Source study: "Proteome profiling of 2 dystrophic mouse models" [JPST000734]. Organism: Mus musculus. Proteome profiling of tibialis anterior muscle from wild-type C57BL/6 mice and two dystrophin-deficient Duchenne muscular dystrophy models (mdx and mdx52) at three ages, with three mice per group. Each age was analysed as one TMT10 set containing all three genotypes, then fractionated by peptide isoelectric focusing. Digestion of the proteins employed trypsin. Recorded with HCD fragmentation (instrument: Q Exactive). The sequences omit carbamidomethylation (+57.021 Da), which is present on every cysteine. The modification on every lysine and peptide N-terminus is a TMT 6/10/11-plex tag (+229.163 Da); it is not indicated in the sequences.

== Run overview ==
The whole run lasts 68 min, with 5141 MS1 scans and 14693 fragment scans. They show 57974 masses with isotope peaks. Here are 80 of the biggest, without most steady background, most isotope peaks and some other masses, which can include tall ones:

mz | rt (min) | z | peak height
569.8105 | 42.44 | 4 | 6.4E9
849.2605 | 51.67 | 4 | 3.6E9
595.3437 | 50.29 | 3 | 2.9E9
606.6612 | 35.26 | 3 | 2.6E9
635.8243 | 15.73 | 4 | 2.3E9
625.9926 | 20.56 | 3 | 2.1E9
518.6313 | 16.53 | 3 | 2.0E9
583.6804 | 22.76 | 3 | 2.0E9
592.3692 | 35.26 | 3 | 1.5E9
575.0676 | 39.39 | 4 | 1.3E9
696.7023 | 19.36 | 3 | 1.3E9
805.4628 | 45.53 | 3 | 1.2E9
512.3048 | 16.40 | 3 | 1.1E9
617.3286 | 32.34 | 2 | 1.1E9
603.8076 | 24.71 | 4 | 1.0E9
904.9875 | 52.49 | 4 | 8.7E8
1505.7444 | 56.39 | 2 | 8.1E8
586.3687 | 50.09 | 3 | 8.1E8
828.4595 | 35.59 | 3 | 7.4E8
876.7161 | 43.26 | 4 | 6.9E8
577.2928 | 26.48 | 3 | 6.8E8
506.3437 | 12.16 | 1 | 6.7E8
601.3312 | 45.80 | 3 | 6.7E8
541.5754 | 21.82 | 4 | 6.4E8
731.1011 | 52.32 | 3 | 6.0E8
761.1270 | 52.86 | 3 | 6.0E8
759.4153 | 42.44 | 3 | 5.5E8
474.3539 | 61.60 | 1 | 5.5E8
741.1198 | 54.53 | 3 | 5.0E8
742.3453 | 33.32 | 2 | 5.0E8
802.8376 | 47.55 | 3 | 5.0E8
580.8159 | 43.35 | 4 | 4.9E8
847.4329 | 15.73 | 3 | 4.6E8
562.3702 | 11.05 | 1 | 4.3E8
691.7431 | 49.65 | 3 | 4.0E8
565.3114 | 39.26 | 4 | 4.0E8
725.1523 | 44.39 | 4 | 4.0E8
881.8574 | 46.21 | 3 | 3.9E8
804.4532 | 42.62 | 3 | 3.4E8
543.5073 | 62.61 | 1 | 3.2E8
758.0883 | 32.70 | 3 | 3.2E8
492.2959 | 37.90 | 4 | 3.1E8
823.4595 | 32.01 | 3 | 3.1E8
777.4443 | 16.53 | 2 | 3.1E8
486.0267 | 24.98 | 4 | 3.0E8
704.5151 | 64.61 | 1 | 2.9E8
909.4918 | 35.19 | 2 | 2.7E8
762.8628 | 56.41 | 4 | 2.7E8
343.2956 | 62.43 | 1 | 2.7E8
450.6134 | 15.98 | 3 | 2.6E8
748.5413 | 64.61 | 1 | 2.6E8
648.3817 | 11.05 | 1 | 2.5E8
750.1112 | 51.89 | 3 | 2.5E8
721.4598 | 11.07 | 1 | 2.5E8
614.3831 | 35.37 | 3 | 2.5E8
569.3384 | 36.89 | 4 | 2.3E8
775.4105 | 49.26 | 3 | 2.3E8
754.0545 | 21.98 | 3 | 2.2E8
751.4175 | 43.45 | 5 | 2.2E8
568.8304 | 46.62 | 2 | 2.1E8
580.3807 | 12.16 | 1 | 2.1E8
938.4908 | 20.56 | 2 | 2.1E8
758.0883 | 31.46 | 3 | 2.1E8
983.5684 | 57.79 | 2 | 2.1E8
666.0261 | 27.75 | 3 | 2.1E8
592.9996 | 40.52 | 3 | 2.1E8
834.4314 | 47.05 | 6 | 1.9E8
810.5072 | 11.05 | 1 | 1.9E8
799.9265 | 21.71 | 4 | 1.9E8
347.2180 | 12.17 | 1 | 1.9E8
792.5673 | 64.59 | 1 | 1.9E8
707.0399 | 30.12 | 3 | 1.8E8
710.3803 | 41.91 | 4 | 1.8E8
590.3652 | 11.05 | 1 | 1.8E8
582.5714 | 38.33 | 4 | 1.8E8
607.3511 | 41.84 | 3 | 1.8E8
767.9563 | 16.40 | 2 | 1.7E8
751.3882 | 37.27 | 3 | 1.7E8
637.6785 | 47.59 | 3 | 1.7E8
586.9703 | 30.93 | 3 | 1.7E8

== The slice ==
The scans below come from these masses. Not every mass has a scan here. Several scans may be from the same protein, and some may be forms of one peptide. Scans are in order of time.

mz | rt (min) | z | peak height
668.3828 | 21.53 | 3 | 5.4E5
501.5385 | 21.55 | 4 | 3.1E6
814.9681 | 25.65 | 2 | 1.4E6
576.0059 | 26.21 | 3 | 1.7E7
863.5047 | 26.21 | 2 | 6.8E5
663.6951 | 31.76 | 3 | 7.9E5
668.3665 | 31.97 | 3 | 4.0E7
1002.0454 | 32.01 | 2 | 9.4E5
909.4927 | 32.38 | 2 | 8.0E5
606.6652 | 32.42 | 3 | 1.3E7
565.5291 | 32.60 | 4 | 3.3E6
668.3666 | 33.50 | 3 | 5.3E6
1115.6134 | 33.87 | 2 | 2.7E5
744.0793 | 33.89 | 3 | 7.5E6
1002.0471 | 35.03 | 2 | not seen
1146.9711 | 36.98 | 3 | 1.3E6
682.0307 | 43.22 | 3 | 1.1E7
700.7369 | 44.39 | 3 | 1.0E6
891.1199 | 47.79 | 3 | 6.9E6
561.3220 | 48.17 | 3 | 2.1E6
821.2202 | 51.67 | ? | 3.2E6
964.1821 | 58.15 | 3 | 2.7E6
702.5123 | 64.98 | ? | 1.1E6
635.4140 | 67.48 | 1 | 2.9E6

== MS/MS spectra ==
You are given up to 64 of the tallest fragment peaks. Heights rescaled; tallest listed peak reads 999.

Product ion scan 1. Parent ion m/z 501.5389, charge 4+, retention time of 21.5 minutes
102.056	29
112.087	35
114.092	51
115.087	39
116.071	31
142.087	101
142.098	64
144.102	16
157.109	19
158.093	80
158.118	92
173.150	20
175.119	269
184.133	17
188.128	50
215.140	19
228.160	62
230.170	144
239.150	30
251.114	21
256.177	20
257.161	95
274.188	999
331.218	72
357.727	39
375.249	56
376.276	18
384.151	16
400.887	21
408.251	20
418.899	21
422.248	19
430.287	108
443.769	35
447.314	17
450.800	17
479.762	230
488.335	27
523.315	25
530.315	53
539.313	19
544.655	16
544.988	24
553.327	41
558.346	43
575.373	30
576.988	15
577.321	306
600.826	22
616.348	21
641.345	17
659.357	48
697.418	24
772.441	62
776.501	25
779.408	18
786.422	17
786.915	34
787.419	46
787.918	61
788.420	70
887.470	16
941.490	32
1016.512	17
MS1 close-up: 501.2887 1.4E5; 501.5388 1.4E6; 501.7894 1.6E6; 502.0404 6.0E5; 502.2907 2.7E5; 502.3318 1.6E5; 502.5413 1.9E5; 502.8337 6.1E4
Labelled peaks:
175.12,y(1)
274.19,y(2)
523.32,y(7) 2+
331.22,b(1)
430.29,b(2)
558.35,b(3)
357.73,b(4) 2+
422.25,b(5) 2+
479.76,b(6) 2+
600.83,b(8) 2+
577.32,b(11) 3+
157.11,y(1)-H2O
158.09,y(1)-NH3
256.18,y(2)-H2O
257.16,y(2)-NH3
697.42,b(4)-NH3
941.49,b(6)-NH3
530.32,KGD internal
659.36,EKGD internal
102.06,imm. E
112.09,imm. R-NH3
230.17,cleaved tag
Possible sequences:
  TVQREDIEKGDVR, firm, 99%
Protein: Xin actin-binding repeat-containing protein 2 (Xirp2, Q4U4S6)

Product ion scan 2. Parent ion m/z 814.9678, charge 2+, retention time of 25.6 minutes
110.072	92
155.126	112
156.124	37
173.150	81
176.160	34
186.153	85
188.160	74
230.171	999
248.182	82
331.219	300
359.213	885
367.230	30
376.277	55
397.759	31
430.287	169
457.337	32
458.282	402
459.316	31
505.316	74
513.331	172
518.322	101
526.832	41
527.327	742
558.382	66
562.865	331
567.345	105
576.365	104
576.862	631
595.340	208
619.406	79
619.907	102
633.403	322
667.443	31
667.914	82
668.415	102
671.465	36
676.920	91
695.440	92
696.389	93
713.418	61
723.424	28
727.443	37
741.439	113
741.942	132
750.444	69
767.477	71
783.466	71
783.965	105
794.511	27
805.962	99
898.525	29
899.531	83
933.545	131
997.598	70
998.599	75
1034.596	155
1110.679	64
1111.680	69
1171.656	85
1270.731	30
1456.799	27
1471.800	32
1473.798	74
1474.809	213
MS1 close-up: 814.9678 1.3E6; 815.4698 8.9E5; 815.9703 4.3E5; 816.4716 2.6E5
Labelled peaks:
933.55,y(6)
1034.60,y(7)
1171.66,y(8)
1270.73,y(9)
359.21,b(1)
458.28,b(2)
595.34,b(3)
696.39,b(4)
527.33,b(5) 2+
576.86,b(6) 2+
633.40,b(7) 2+
676.92,b(8) 2+
741.44,b(9) 2+
518.32,b(5)-H2O 2+
667.91,b(8)-H2O 2+
331.22,a(1)
430.29,a(2)
567.35,a(3)
805.96,prec-H2O 2+
457.34,KV internal
459.32,TK internal
558.38,TKV internal
671.47,TKVI internal
695.44,VHTK internal
110.07,imm. H
230.17,cleaved tag
668.42,b(8)-H2O 2+ M+1
741.94,b(9) 2+ M+1
Possible sequences:
  EVHTKVISEE, firm, 99%
Protein: Myosin-4 (Myh4, Q5SX39)

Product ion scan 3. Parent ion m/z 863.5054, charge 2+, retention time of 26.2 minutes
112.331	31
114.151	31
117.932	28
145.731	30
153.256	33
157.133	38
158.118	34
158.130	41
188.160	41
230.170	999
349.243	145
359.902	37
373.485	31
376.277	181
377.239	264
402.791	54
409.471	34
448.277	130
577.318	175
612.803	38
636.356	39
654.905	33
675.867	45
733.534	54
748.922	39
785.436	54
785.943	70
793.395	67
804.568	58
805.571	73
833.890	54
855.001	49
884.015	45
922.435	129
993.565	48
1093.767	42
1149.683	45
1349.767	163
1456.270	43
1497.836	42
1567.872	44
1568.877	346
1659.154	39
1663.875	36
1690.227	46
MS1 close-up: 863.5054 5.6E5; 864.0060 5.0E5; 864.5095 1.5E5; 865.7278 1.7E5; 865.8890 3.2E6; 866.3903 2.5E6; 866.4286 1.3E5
Labelled peaks:
376.28,y(1)
733.53,y(2)
804.57,y(3)
1149.68,y(6)
1349.77,y(8)
377.24,b(1)
448.28,b(2)
577.32,b(3)
793.40,b(5)
922.44,b(6)
675.87,b(8) 2+
349.24,a(1)
855.00,prec-NH3 2+
230.17,cleaved tag
Possible sequences:
  FAESEEAKK, firm, 99%
Protein: Alpha-1-antitrypsin 1-1 (Serpina1a, P07758) (or a close relative)

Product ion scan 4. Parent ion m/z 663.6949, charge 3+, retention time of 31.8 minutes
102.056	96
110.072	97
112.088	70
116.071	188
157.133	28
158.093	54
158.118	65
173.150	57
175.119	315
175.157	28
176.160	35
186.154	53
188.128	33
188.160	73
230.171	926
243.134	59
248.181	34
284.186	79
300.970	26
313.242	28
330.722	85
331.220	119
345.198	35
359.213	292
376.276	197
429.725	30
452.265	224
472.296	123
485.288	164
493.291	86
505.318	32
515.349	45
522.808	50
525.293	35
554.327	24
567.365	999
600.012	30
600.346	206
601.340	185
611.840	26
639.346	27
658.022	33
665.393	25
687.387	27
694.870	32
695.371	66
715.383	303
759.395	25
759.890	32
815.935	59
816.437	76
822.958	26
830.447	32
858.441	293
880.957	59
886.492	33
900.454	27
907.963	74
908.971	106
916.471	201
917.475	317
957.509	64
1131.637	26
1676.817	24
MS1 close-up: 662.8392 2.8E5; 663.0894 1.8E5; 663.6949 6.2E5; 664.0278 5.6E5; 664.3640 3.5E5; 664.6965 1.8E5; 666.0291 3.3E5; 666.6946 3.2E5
Labelled peaks:
175.12,y(1)
330.72,y(3) 2+
452.27,y(5) 2+
1131.64,y(7)
694.87,y(9) 2+
759.40,y(10) 2+
815.94,y(11) 2+
359.21,b(1)
472.30,b(2)
601.34,b(3)
715.38,b(4)
858.44,b(5)
957.51,b(6)
158.09,y(1)-NH3
515.35,y(2)-NH3
886.49,y(5)-NH3
331.22,a(1)
687.39,a(4)
830.45,a(5)
658.02,prec-NH3 3+
102.06,imm. E
112.09,imm. R-NH3
230.17,cleaved tag
759.89,y(10) 2+ M+1
816.44,y(11) 2+ M+1
Possible sequences:
  ELENE[Methyl]VENEQKR, good, 90%
Protein: Myosin-4 (Myh4, Q5SX39)

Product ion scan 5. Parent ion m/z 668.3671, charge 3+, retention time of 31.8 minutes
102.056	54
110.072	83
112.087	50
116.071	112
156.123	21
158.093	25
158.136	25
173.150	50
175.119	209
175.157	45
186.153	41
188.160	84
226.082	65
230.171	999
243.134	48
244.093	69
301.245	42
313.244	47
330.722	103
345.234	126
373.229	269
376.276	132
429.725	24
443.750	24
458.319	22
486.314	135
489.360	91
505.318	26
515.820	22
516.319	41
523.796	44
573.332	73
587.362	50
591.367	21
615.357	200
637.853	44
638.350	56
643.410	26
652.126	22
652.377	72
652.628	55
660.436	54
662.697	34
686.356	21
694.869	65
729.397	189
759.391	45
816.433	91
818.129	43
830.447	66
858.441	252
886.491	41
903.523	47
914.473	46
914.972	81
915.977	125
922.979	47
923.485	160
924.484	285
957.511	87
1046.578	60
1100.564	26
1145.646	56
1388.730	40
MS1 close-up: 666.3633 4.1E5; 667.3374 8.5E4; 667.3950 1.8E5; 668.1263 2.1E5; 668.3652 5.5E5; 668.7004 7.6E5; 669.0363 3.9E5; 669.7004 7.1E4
Against scan 4, the neutral mass is about 14.02 Da heavier. Recurring here: scan 4's b(5), b(6), y(1), y(3) 2+, y(9) 2+ and y(10) 2+. Moved by the same mass: scan 4's b(1) to 373.23, b(2) to 486.31, b(3) to 615.36, b(4) to 729.40, y(7) to 1145.65.
Labelled peaks:
175.12,y(1)
660.44,y(3)
330.72,y(3) 2+
903.52,y(5)
1046.58,y(6)
523.80,y(6) 2+
1145.65,y(7)
573.33,y(7) 2+
637.85,y(8) 2+
1388.73,y(9)
694.87,y(9) 2+
759.39,y(10) 2+
373.23,b(1)
486.31,b(2)
615.36,b(3)
729.40,b(4)
858.44,b(5)
957.51,b(6)
1100.56,b(7)
158.09,y(1)-NH3
643.41,y(3)-NH3
886.49,y(5)-NH3
443.75,y(5)-NH3 2+
686.36,y(9)-NH3 2+
345.23,a(1)
458.32,a(2)
587.36,a(3)
830.45,a(5)
662.70,prec-NH3 3+
226.08,EN-H2O internal
243.13,LE internal
244.09,EN internal
102.06,imm. E
112.09,imm. R-NH3
230.17,cleaved tag
638.35,y(8) 2+ M+1
Possible sequences:
  E[Methyl]LENEVE[Methyl]NEQKR, good, 90%
Protein: Myosin-4 (Myh4, Q5SX39)

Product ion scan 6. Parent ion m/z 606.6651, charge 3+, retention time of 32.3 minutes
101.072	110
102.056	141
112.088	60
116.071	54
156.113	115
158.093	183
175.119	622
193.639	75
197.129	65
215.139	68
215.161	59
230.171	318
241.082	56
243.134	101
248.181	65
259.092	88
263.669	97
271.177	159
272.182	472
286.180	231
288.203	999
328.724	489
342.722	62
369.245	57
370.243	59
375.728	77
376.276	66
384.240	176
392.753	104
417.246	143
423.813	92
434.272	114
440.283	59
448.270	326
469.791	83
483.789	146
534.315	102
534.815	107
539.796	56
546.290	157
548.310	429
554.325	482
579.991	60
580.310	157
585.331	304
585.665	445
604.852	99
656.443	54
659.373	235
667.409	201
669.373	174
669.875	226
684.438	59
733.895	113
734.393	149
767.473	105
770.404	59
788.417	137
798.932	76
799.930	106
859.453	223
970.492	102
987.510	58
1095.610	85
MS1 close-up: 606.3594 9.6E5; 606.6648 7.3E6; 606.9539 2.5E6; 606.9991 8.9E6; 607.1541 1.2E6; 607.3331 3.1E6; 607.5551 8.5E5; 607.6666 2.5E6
Labelled peaks:
175.12,y(1)
288.20,y(2)
417.25,y(3)
546.29,y(4)
659.37,y(5)
788.42,y(6)
859.45,y(7)
987.51,y(8)
193.64,b(1) 2+
286.18,b(3) 2+
684.44,b(4)
342.72,b(4) 2+
580.31,b(8) 2+
158.09,y(1)-NH3
271.18,y(2)-NH3
770.40,y(6)-H2O
970.49,y(8)-NH3
440.28,b(2)-NH3
554.33,b(3)-NH3
667.41,b(4)-NH3
767.47,b(5)-CH4SO
1095.61,b(8)-CH4SO
656.44,a(4)
585.33,prec-CH4SO 3+
215.14,EI-CO internal
241.08,EE-H2O internal
243.13,EI internal
259.09,EE internal
101.07,imm. Q
102.06,imm. E
112.09,imm. R-NH3
230.17,cleaved tag
585.67,prec-CH4SO 3+ M+1
Possible sequences:
  RANLM[Oxidation]QAEIEELR, firm, 99%
Protein: Myosin-4 (Myh4, Q5SX39)

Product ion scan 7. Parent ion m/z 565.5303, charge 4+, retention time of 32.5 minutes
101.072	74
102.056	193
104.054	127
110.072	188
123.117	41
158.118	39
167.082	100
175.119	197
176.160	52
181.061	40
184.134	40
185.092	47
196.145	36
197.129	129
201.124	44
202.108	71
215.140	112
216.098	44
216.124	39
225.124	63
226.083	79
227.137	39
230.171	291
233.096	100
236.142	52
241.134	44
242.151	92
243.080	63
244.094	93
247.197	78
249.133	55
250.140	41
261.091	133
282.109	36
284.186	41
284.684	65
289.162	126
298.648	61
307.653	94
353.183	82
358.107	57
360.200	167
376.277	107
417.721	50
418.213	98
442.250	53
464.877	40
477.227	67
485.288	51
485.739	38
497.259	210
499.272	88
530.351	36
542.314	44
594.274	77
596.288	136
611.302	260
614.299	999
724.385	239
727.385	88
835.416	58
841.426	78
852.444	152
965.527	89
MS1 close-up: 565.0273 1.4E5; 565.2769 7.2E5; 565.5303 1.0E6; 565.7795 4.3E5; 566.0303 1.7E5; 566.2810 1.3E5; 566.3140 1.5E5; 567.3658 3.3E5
Labelled peaks:
175.12,y(1)
289.16,y(2)
360.20,y(3)
497.26,y(4)
249.13,y(4) 2+
611.30,y(5)
724.39,y(6)
852.44,y(7)
965.53,y(8)
594.27,y(5)-NH3
835.42,y(7)-NH3
418.21,y(7)-NH3 2+
442.25,b(2)-CH4SO
499.27,b(3)-CH4SO
614.30,b(4)-CH4SO
727.39,b(5)-CH4SO
841.43,b(6)-CH4SO
101.07,imm. Q
102.06,imm. E
104.05,imm. M
110.07,imm. H
230.17,cleaved tag
Possible sequences:
  M[Oxidation]EGDLNEMEIQLNHANR, tentative, 55%
  MEGDLNEM[Oxidation]EIQLNHANR, speculative, 35%
Localization is not certain.
Protein: Myosin-4 (Myh4, Q5SX39) (or a close relative)

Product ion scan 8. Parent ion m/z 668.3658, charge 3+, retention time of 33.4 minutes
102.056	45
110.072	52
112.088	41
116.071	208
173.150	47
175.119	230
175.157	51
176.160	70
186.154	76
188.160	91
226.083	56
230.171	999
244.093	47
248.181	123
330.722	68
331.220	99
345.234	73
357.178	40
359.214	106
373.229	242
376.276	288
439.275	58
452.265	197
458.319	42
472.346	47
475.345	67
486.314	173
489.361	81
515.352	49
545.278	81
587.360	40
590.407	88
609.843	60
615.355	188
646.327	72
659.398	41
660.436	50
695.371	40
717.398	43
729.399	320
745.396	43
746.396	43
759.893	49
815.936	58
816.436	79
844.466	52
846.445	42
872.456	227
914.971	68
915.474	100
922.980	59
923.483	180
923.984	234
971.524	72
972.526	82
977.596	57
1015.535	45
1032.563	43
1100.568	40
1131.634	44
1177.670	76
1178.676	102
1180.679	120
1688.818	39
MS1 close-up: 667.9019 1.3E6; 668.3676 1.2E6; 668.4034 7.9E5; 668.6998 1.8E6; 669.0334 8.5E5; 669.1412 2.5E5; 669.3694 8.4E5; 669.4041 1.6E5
Same precursor as scan 5, but 2 min later. A modification may sit on another residue here, which would move the fragments between the two sites. Recurring here: scan 5's b(1), b(2), b(3), b(4), b(7), y(1), y(3) and y(3) 2+.
Labelled peaks:
175.12,y(1)
660.44,y(3)
330.72,y(3) 2+
452.27,y(5) 2+
1032.56,y(6)
1131.63,y(7)
815.94,y(11) 2+
373.23,b(1)
486.31,b(2)
615.36,b(3)
729.40,b(4)
872.46,b(5)
971.52,b(6)
1100.57,b(7)
515.35,y(2)-NH3
1015.54,y(6)-NH3
345.23,a(1)
458.32,a(2)
587.36,a(3)
844.47,a(5)
357.18,LEN internal
102.06,imm. E
112.09,imm. R-NH3
230.17,cleaved tag
816.44,y(11) 2+ M+1
972.53,b(6) M+1
Possible sequences:
  E[Methyl]LENE[Methyl]VENEQKR, good, 90%
Protein: Myosin-4 (Myh4, Q5SX39)

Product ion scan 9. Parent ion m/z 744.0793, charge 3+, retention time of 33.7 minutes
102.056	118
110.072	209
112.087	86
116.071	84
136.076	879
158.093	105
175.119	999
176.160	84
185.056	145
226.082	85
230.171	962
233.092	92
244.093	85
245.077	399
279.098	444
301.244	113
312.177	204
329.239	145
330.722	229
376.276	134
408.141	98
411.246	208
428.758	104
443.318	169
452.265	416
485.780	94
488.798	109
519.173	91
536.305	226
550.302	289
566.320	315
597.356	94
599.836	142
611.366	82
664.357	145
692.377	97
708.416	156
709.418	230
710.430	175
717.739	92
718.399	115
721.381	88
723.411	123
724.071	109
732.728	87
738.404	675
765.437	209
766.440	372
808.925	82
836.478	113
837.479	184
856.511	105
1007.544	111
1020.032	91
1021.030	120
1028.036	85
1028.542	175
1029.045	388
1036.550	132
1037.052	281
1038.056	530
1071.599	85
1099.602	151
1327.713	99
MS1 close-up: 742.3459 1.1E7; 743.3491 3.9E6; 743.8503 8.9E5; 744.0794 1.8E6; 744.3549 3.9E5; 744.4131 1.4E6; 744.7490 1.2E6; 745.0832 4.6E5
Against scan 5, the neutral mass is about 227.14 Da heavier. Recurring here: that scan's y(1) and y(3) 2+. Shifted by that mass: scan 5's b(7) to 1327.71 (b(9) here).
Labelled peaks:
175.12,y(1)
330.72,y(3) 2+
452.27,y(5) 2+
566.32,y(7) 2+
808.93,y(11) 2+
329.24,b(1)
856.51,b(5)
428.76,b(5) 2+
485.78,b(6) 2+
1099.60,b(7)
550.30,b(7) 2+
599.84,b(8) 2+
1327.71,b(9)
664.36,b(9) 2+
721.38,b(10) 2+
158.09,y(1)-NH3
597.36,b(3)-NH3
301.24,a(1)
1071.60,a(7)
738.40,prec-NH3 3+
102.06,imm. E
112.09,imm. R-NH3
230.17,cleaved tag
Possible sequences:
  VRELENEVENEQKR, firm, 99%
Protein: Myosin-4 (Myh4, Q5SX39)

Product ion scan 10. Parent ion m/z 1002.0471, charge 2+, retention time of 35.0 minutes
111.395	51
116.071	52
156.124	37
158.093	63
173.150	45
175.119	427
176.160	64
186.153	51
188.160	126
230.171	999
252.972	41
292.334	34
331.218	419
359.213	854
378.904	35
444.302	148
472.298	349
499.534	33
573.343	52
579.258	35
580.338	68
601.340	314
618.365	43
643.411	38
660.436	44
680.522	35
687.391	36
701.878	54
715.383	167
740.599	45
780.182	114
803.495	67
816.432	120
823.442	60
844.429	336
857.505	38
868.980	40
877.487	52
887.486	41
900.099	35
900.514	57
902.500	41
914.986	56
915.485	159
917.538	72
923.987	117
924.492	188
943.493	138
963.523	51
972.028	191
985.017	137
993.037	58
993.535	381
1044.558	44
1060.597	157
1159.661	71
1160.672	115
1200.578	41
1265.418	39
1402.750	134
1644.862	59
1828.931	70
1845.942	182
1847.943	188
Compared with scan 4, the neutral mass is about 14.02 Da heavier. The peaks in common include that scan's b(1), b(2), b(3), b(4) and y(1). Shifted by that mass, divided by the ion's charge: that scan's y(9) 2+ to 701.88.
Labelled peaks:
175.12,y(1)
660.44,y(3)
803.50,y(4)
917.54,y(5)
1060.60,y(6)
1159.66,y(7)
580.34,y(7) 2+
1402.75,y(9)
701.88,y(9) 2+
359.21,b(1)
472.30,b(2)
601.34,b(3)
715.38,b(4)
844.43,b(5)
943.49,b(6)
914.99,b(11) 2+
158.09,y(1)-NH3
643.41,y(3)-NH3
900.51,y(5)-NH3
331.22,a(1)
444.30,a(2)
573.34,a(3)
687.39,a(4)
816.43,a(5)
993.04,prec-H2O 2+
993.54,prec-NH3 2+
230.17,cleaved tag
Possible sequences:
  ELENEVE[Methyl]NE[Methyl]QKR, good, 90%
Protein: Myosin-4 (Myh4, Q5SX39)

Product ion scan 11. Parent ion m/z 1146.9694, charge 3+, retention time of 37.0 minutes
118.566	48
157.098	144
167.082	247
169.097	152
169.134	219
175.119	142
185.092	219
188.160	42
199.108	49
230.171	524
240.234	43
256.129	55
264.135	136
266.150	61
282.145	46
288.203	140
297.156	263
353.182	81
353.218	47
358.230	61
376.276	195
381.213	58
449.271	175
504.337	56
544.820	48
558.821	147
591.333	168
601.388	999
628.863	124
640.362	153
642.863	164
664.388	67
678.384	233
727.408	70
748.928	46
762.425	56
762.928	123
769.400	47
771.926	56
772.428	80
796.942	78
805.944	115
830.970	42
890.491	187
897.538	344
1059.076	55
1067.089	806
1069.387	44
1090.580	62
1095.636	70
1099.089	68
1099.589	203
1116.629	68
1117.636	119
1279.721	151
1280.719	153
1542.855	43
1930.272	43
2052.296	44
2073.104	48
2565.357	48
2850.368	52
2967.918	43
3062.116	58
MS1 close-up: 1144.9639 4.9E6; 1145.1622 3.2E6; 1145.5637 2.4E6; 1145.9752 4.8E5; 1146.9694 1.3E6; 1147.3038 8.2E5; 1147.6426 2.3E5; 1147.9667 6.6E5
Labelled peaks:
376.28,y(1)
504.34,y(2)
601.39,y(3)
897.54,y(6)
449.27,y(6) 2+
1095.64,y(8)
1279.72,y(10)
640.36,y(10) 2+
1116.63,b(6)
558.82,b(6) 2+
642.86,b(8) 2+
678.38,b(9) 2+
762.43,b(11) 2+
805.94,b(12) 2+
796.94,b(12)-H2O 2+
256.13,PAS internal
264.14,PSP-H2O internal
266.15,PAP internal
282.15,PSP internal
297.16,PAQ internal
353.18,PASP internal
381.21,PSPV internal
230.17,cleaved tag
762.93,b(11) 2+ M+1
1117.64,b(6) M+1
1280.72,y(10) M+1
Possible sequences:
  AAEEKEPAAPASPAPSPVPSPTPAQPQK isolated at M+1, good, 90%
Protein: MAP7 domain-containing protein 1 (Map7d1, A2AJI0)

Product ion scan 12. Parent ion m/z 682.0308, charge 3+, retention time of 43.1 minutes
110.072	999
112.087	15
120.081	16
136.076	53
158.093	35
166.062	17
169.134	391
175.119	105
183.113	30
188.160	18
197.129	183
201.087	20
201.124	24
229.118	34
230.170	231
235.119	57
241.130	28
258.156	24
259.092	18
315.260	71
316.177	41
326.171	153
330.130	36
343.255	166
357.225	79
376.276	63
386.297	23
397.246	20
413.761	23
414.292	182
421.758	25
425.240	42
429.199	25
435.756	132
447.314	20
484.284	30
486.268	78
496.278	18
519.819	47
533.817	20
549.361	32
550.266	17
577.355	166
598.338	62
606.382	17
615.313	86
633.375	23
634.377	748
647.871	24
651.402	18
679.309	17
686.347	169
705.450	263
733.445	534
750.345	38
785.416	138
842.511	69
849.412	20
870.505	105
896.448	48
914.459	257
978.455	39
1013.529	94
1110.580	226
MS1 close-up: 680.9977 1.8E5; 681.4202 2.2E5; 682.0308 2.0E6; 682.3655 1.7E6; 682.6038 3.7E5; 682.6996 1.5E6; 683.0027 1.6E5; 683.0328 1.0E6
Labelled peaks:
175.12,y(1)
550.27,y(4)
679.31,y(5)
750.35,y(6)
849.41,y(7)
978.46,y(8)
343.26,b(1)
414.29,b(2)
577.36,b(3)
634.38,b(4)
733.45,b(5)
870.51,b(6)
435.76,b(6) 2+
484.28,b(7) 2+
533.82,b(8) 2+
598.34,b(9) 2+
647.87,b(10) 2+
158.09,y(1)-NH3
258.16,y(2)-CH4SO
357.23,y(3)-CH4SO
486.27,y(4)-CH4SO
615.31,y(5)-CH4SO
686.35,y(6)-CH4SO
785.42,y(7)-CH4SO
914.46,y(8)-CH4SO
1013.53,y(9)-CH4SO
1110.58,y(10)-CH4SO
315.26,a(1)
386.30,a(2)
549.36,a(3)
606.38,a(4)
705.45,a(5)
842.51,a(6)
169.13,PV-CO internal
197.13,PV internal
201.09,AE internal
201.12,VE-CO internal
229.12,VE internal
235.12,HP internal
259.09,EE internal
326.17,PVE internal
330.13,AEE internal
425.24,PVEV internal
429.20,EVAE internal
496.28,PVEVA internal
110.07,imm. H
112.09,imm. R-NH3
136.08,imm. Y
230.17,cleaved tag
Possible sequences:
  LAYGVHPVEVAEEVM[Oxidation]R, firm, 99%
Protein: Dehydrogenase/reductase SDR family member 7C (Dhrs7c, Q8CHS7)

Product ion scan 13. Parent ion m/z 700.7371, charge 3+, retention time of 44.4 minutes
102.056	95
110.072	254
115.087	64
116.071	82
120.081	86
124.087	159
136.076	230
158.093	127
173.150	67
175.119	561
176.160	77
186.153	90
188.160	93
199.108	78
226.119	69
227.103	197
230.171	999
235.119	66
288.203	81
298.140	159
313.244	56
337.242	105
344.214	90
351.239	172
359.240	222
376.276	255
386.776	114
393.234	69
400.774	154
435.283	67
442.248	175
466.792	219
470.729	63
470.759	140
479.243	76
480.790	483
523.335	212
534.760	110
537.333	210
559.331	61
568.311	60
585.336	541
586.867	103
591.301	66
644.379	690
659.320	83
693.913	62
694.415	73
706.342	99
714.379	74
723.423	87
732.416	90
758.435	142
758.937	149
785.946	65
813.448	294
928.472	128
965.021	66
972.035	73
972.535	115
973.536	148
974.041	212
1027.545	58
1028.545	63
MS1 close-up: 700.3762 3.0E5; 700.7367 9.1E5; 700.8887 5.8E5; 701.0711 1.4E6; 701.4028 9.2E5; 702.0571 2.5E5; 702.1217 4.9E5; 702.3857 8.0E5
Labelled peaks:
175.12,y(1)
288.20,y(2)
359.24,y(3)
585.34,y(5)
714.38,y(6)
813.45,y(7)
928.47,y(8)
1027.55,y(9)
344.21,b(1)
351.24,b(2) 2+
400.77,b(3) 2+
480.79,b(4) 2+
537.33,b(5) 2+
586.87,b(6) 2+
644.38,b(7) 2+
693.91,b(8) 2+
758.44,b(9) 2+
158.09,y(1)-NH3
568.31,y(5)-NH3
199.11,EP-CO internal
227.10,EP internal
298.14,PEA internal
102.06,imm. E
230.17,cleaved tag
694.42,b(8) 2+ M+1
758.94,b(9) 2+ M+1
1028.55,y(9) M+1
Possible sequences:
  NKVCLVDVEPEALR, firm, 99%
Protein: MAGUK p55 subfamily member 3 (Mpp3, O88910)

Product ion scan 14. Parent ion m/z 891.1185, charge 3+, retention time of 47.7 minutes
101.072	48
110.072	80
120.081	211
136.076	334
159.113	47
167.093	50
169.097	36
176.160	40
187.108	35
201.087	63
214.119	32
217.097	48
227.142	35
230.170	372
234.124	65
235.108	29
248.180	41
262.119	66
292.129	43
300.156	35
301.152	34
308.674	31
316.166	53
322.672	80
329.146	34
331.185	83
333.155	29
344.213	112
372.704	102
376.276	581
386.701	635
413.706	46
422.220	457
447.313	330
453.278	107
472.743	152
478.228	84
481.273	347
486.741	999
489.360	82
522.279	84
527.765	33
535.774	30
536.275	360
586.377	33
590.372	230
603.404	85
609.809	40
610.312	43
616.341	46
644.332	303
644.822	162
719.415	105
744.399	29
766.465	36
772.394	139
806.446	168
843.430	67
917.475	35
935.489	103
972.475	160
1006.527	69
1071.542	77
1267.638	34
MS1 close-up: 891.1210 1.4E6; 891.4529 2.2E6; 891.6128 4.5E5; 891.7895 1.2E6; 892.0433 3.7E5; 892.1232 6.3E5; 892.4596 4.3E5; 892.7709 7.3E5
Labelled peaks:
376.28,y(1)
447.31,y(2)
590.37,y(3)
719.42,y(4)
806.45,y(5)
935.49,y(6)
1006.53,y(7)
1267.64,y(9)
344.21,b(1)
481.27,b(2)
644.33,b(3)
322.67,b(3) 2+
772.39,b(4)
386.70,b(4) 2+
843.43,b(5)
422.22,b(5) 2+
972.48,b(6)
486.74,b(6) 2+
1071.54,b(7)
536.28,b(7) 2+
609.81,b(8) 2+
917.48,y(6)-H2O
413.71,b(5)-NH3 2+
478.23,b(6)-NH3 2+
527.77,b(7)-NH3 2+
453.28,a(2)
616.34,a(3)
744.40,a(4)
159.11,SV-CO internal
169.10,SV-H2O internal
187.11,SV internal
201.09,AE internal
214.12,VN internal
217.10,FS-H2O internal
234.12,NF-CO internal
235.11,FS internal
262.12,NF internal
292.13,YQ internal
300.16,AEV internal
301.15,SVN internal
329.15,QAE internal
333.16,NFA internal
101.07,imm. Q
110.07,imm. H
120.08,imm. F
136.08,imm. Y
230.17,cleaved tag
610.31,b(8) 2+ M+1
Possible sequences:
  NHYQAEVFSVNFAESEE[Methyl]AK, good, 90%
Protein: Alpha-1-antitrypsin 1-1 (Serpina1a, P07758) (or a close relative)

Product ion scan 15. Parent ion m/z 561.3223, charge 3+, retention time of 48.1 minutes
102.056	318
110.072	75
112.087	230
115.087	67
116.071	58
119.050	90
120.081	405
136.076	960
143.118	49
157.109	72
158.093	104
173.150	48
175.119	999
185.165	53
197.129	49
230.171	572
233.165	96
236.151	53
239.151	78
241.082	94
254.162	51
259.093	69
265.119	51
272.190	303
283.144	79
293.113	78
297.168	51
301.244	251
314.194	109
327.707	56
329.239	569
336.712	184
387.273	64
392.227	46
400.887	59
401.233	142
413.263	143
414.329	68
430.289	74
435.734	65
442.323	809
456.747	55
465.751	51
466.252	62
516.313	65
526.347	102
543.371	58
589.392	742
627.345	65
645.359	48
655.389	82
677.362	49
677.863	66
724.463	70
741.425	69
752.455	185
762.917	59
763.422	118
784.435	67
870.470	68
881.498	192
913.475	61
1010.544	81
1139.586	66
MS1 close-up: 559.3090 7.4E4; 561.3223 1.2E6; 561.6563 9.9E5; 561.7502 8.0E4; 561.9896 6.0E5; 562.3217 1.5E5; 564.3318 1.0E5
Labelled peaks:
175.12,y(1)
430.29,y(3)
543.37,y(4)
272.19,y(4) 2+
336.71,y(5) 2+
401.23,y(6) 2+
465.75,y(7) 2+
677.36,y(10) 2+
329.24,b(1)
442.32,b(2)
589.39,b(3)
752.46,b(4)
881.50,b(5)
1010.54,b(6)
1139.59,b(7)
157.11,y(1)-H2O
158.09,y(1)-NH3
314.19,y(2)-NH3
413.26,y(3)-NH3
526.35,y(4)-NH3
655.39,y(5)-NH3
327.71,y(5)-H2O 2+
784.44,y(6)-NH3
392.23,y(6)-H2O 2+
913.48,y(7)-NH3
456.75,y(7)-H2O 2+
301.24,a(1)
414.33,a(2)
724.46,a(4)
241.08,EE-H2O internal
259.09,EE internal
265.12,YE-CO internal
293.11,YE internal
102.06,imm. E
112.09,imm. R-NH3
120.08,imm. F
136.08,imm. Y
230.17,cleaved tag
677.86,y(10) 2+ M+1
Possible sequences:
  VLFYEEELVRR, firm, 99%
Protein: Serine/threonine-protein kinase MRCK beta (Cdc42bpb, Q7TT50)

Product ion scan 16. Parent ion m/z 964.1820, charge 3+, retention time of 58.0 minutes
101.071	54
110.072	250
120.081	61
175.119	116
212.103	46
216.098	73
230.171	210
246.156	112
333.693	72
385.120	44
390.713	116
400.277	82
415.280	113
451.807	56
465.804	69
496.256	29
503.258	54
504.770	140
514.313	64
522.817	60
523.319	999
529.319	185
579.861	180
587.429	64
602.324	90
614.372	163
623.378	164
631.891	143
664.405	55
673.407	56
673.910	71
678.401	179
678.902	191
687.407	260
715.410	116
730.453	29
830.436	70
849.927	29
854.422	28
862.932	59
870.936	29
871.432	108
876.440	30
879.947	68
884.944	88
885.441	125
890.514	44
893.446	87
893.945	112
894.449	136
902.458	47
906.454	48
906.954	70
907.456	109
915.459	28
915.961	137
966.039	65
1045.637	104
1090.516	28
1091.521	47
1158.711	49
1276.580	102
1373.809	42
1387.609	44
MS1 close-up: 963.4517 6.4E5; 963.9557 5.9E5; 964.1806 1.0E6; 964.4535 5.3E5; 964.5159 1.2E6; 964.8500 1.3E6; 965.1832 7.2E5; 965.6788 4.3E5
Labelled peaks:
175.12,y(1)
246.16,y(2)
503.26,y(4)
602.32,y(5)
715.41,y(6)
830.44,y(7)
1090.52,y(9)
1276.58,y(11)
587.43,b(1)
415.28,b(3) 2+
465.80,b(4) 2+
1045.64,b(5)
523.32,b(5) 2+
1158.71,b(6)
579.86,b(6) 2+
623.38,b(7) 2+
1373.81,b(8)
687.41,b(8) 2+
1387.61,y(12)-NH3
514.31,b(5)-H2O 2+
614.37,b(7)-H2O 2+
678.40,b(8)-H2O 2+
678.90,b(8)-NH3 2+
216.10,SQ internal
101.07,imm. Q
230.17,cleaved tag
Possible sequences:
  KLETDISQIQGEMEDIVQEAR, firm, 99%
Protein: Myosin-4 (Myh4, Q5SX39) (or a close relative)

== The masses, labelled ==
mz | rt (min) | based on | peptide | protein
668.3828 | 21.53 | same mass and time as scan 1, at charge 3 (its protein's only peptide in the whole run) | TVQREDIEKGDVR | Xirp2 (rests on one peptide)
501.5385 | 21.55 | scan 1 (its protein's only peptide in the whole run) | TVQREDIEKGDVR | Xirp2 (rests on one peptide)
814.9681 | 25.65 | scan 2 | EVHTKVISEE | Myh4
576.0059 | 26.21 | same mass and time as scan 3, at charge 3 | FAESEEAKK | Serpina1a (or a close relative)
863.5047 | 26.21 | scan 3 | FAESEEAKK | Serpina1a (or a close relative)
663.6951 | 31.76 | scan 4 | ELENE[Methyl]VENEQKR | Myh4
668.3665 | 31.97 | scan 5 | E[Methyl]LENEVE[Methyl]NEQKR | Myh4
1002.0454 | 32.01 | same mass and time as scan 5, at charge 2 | E[Methyl]LENEVE[Methyl]NEQKR | Myh4
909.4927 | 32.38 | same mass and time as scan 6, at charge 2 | RANLM[Oxidation]QAEIEELR | Myh4
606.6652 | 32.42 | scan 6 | RANLM[Oxidation]QAEIEELR | Myh4
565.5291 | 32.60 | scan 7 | M[Oxidation]EGDLNEMEIQLNHANR (site uncertain) | Myh4 (or a close relative)
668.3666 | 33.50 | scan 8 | E[Methyl]LENE[Methyl]VENEQKR | Myh4
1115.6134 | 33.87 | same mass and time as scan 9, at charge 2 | VRELENEVENEQKR | Myh4
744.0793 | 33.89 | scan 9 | VRELENEVENEQKR | Myh4
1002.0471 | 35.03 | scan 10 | ELENEVE[Methyl]NE[Methyl]QKR | Myh4
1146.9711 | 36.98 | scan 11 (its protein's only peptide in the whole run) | AAEEKEPAAPASPAPSPVPSPTPAQPQK isolated at M+1 | Map7d1 (rests on one peptide)
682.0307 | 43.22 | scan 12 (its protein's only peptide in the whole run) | LAYGVHPVEVAEEVM[Oxidation]R | Dhrs7c (rests on one peptide)
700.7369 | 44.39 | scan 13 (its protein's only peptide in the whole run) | NKVCLVDVEPEALR | Mpp3 (rests on one peptide)
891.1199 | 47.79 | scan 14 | NHYQAEVFSVNFAESEE[Methyl]AK | Serpina1a (or a close relative)
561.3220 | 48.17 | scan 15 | VLFYEEELVRR | Cdc42bpb
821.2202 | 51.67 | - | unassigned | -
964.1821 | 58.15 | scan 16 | KLETDISQIQGEMEDIVQEAR | Myh4 (or a close relative)
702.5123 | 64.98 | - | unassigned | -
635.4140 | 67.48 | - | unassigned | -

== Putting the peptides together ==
- Scans 2, 4, 5, 6, 7, 8, 9, 10 and 16: 6 peptides of Myosin-4 (Myh4, Q5SX39). These scans cover residues 1622-1638, 1681-1693, 1733-1753, 1823-1836 and 1930-1939 of its 1939 residues. 2 of the peptides could also come from a close relative.
- Scans 3 and 14: 2 peptides of Alpha-1-antitrypsin 1-1 (Serpina1a, P07758). These scans cover residues 154-173 of its 413 residues. Each could also come from a close relative.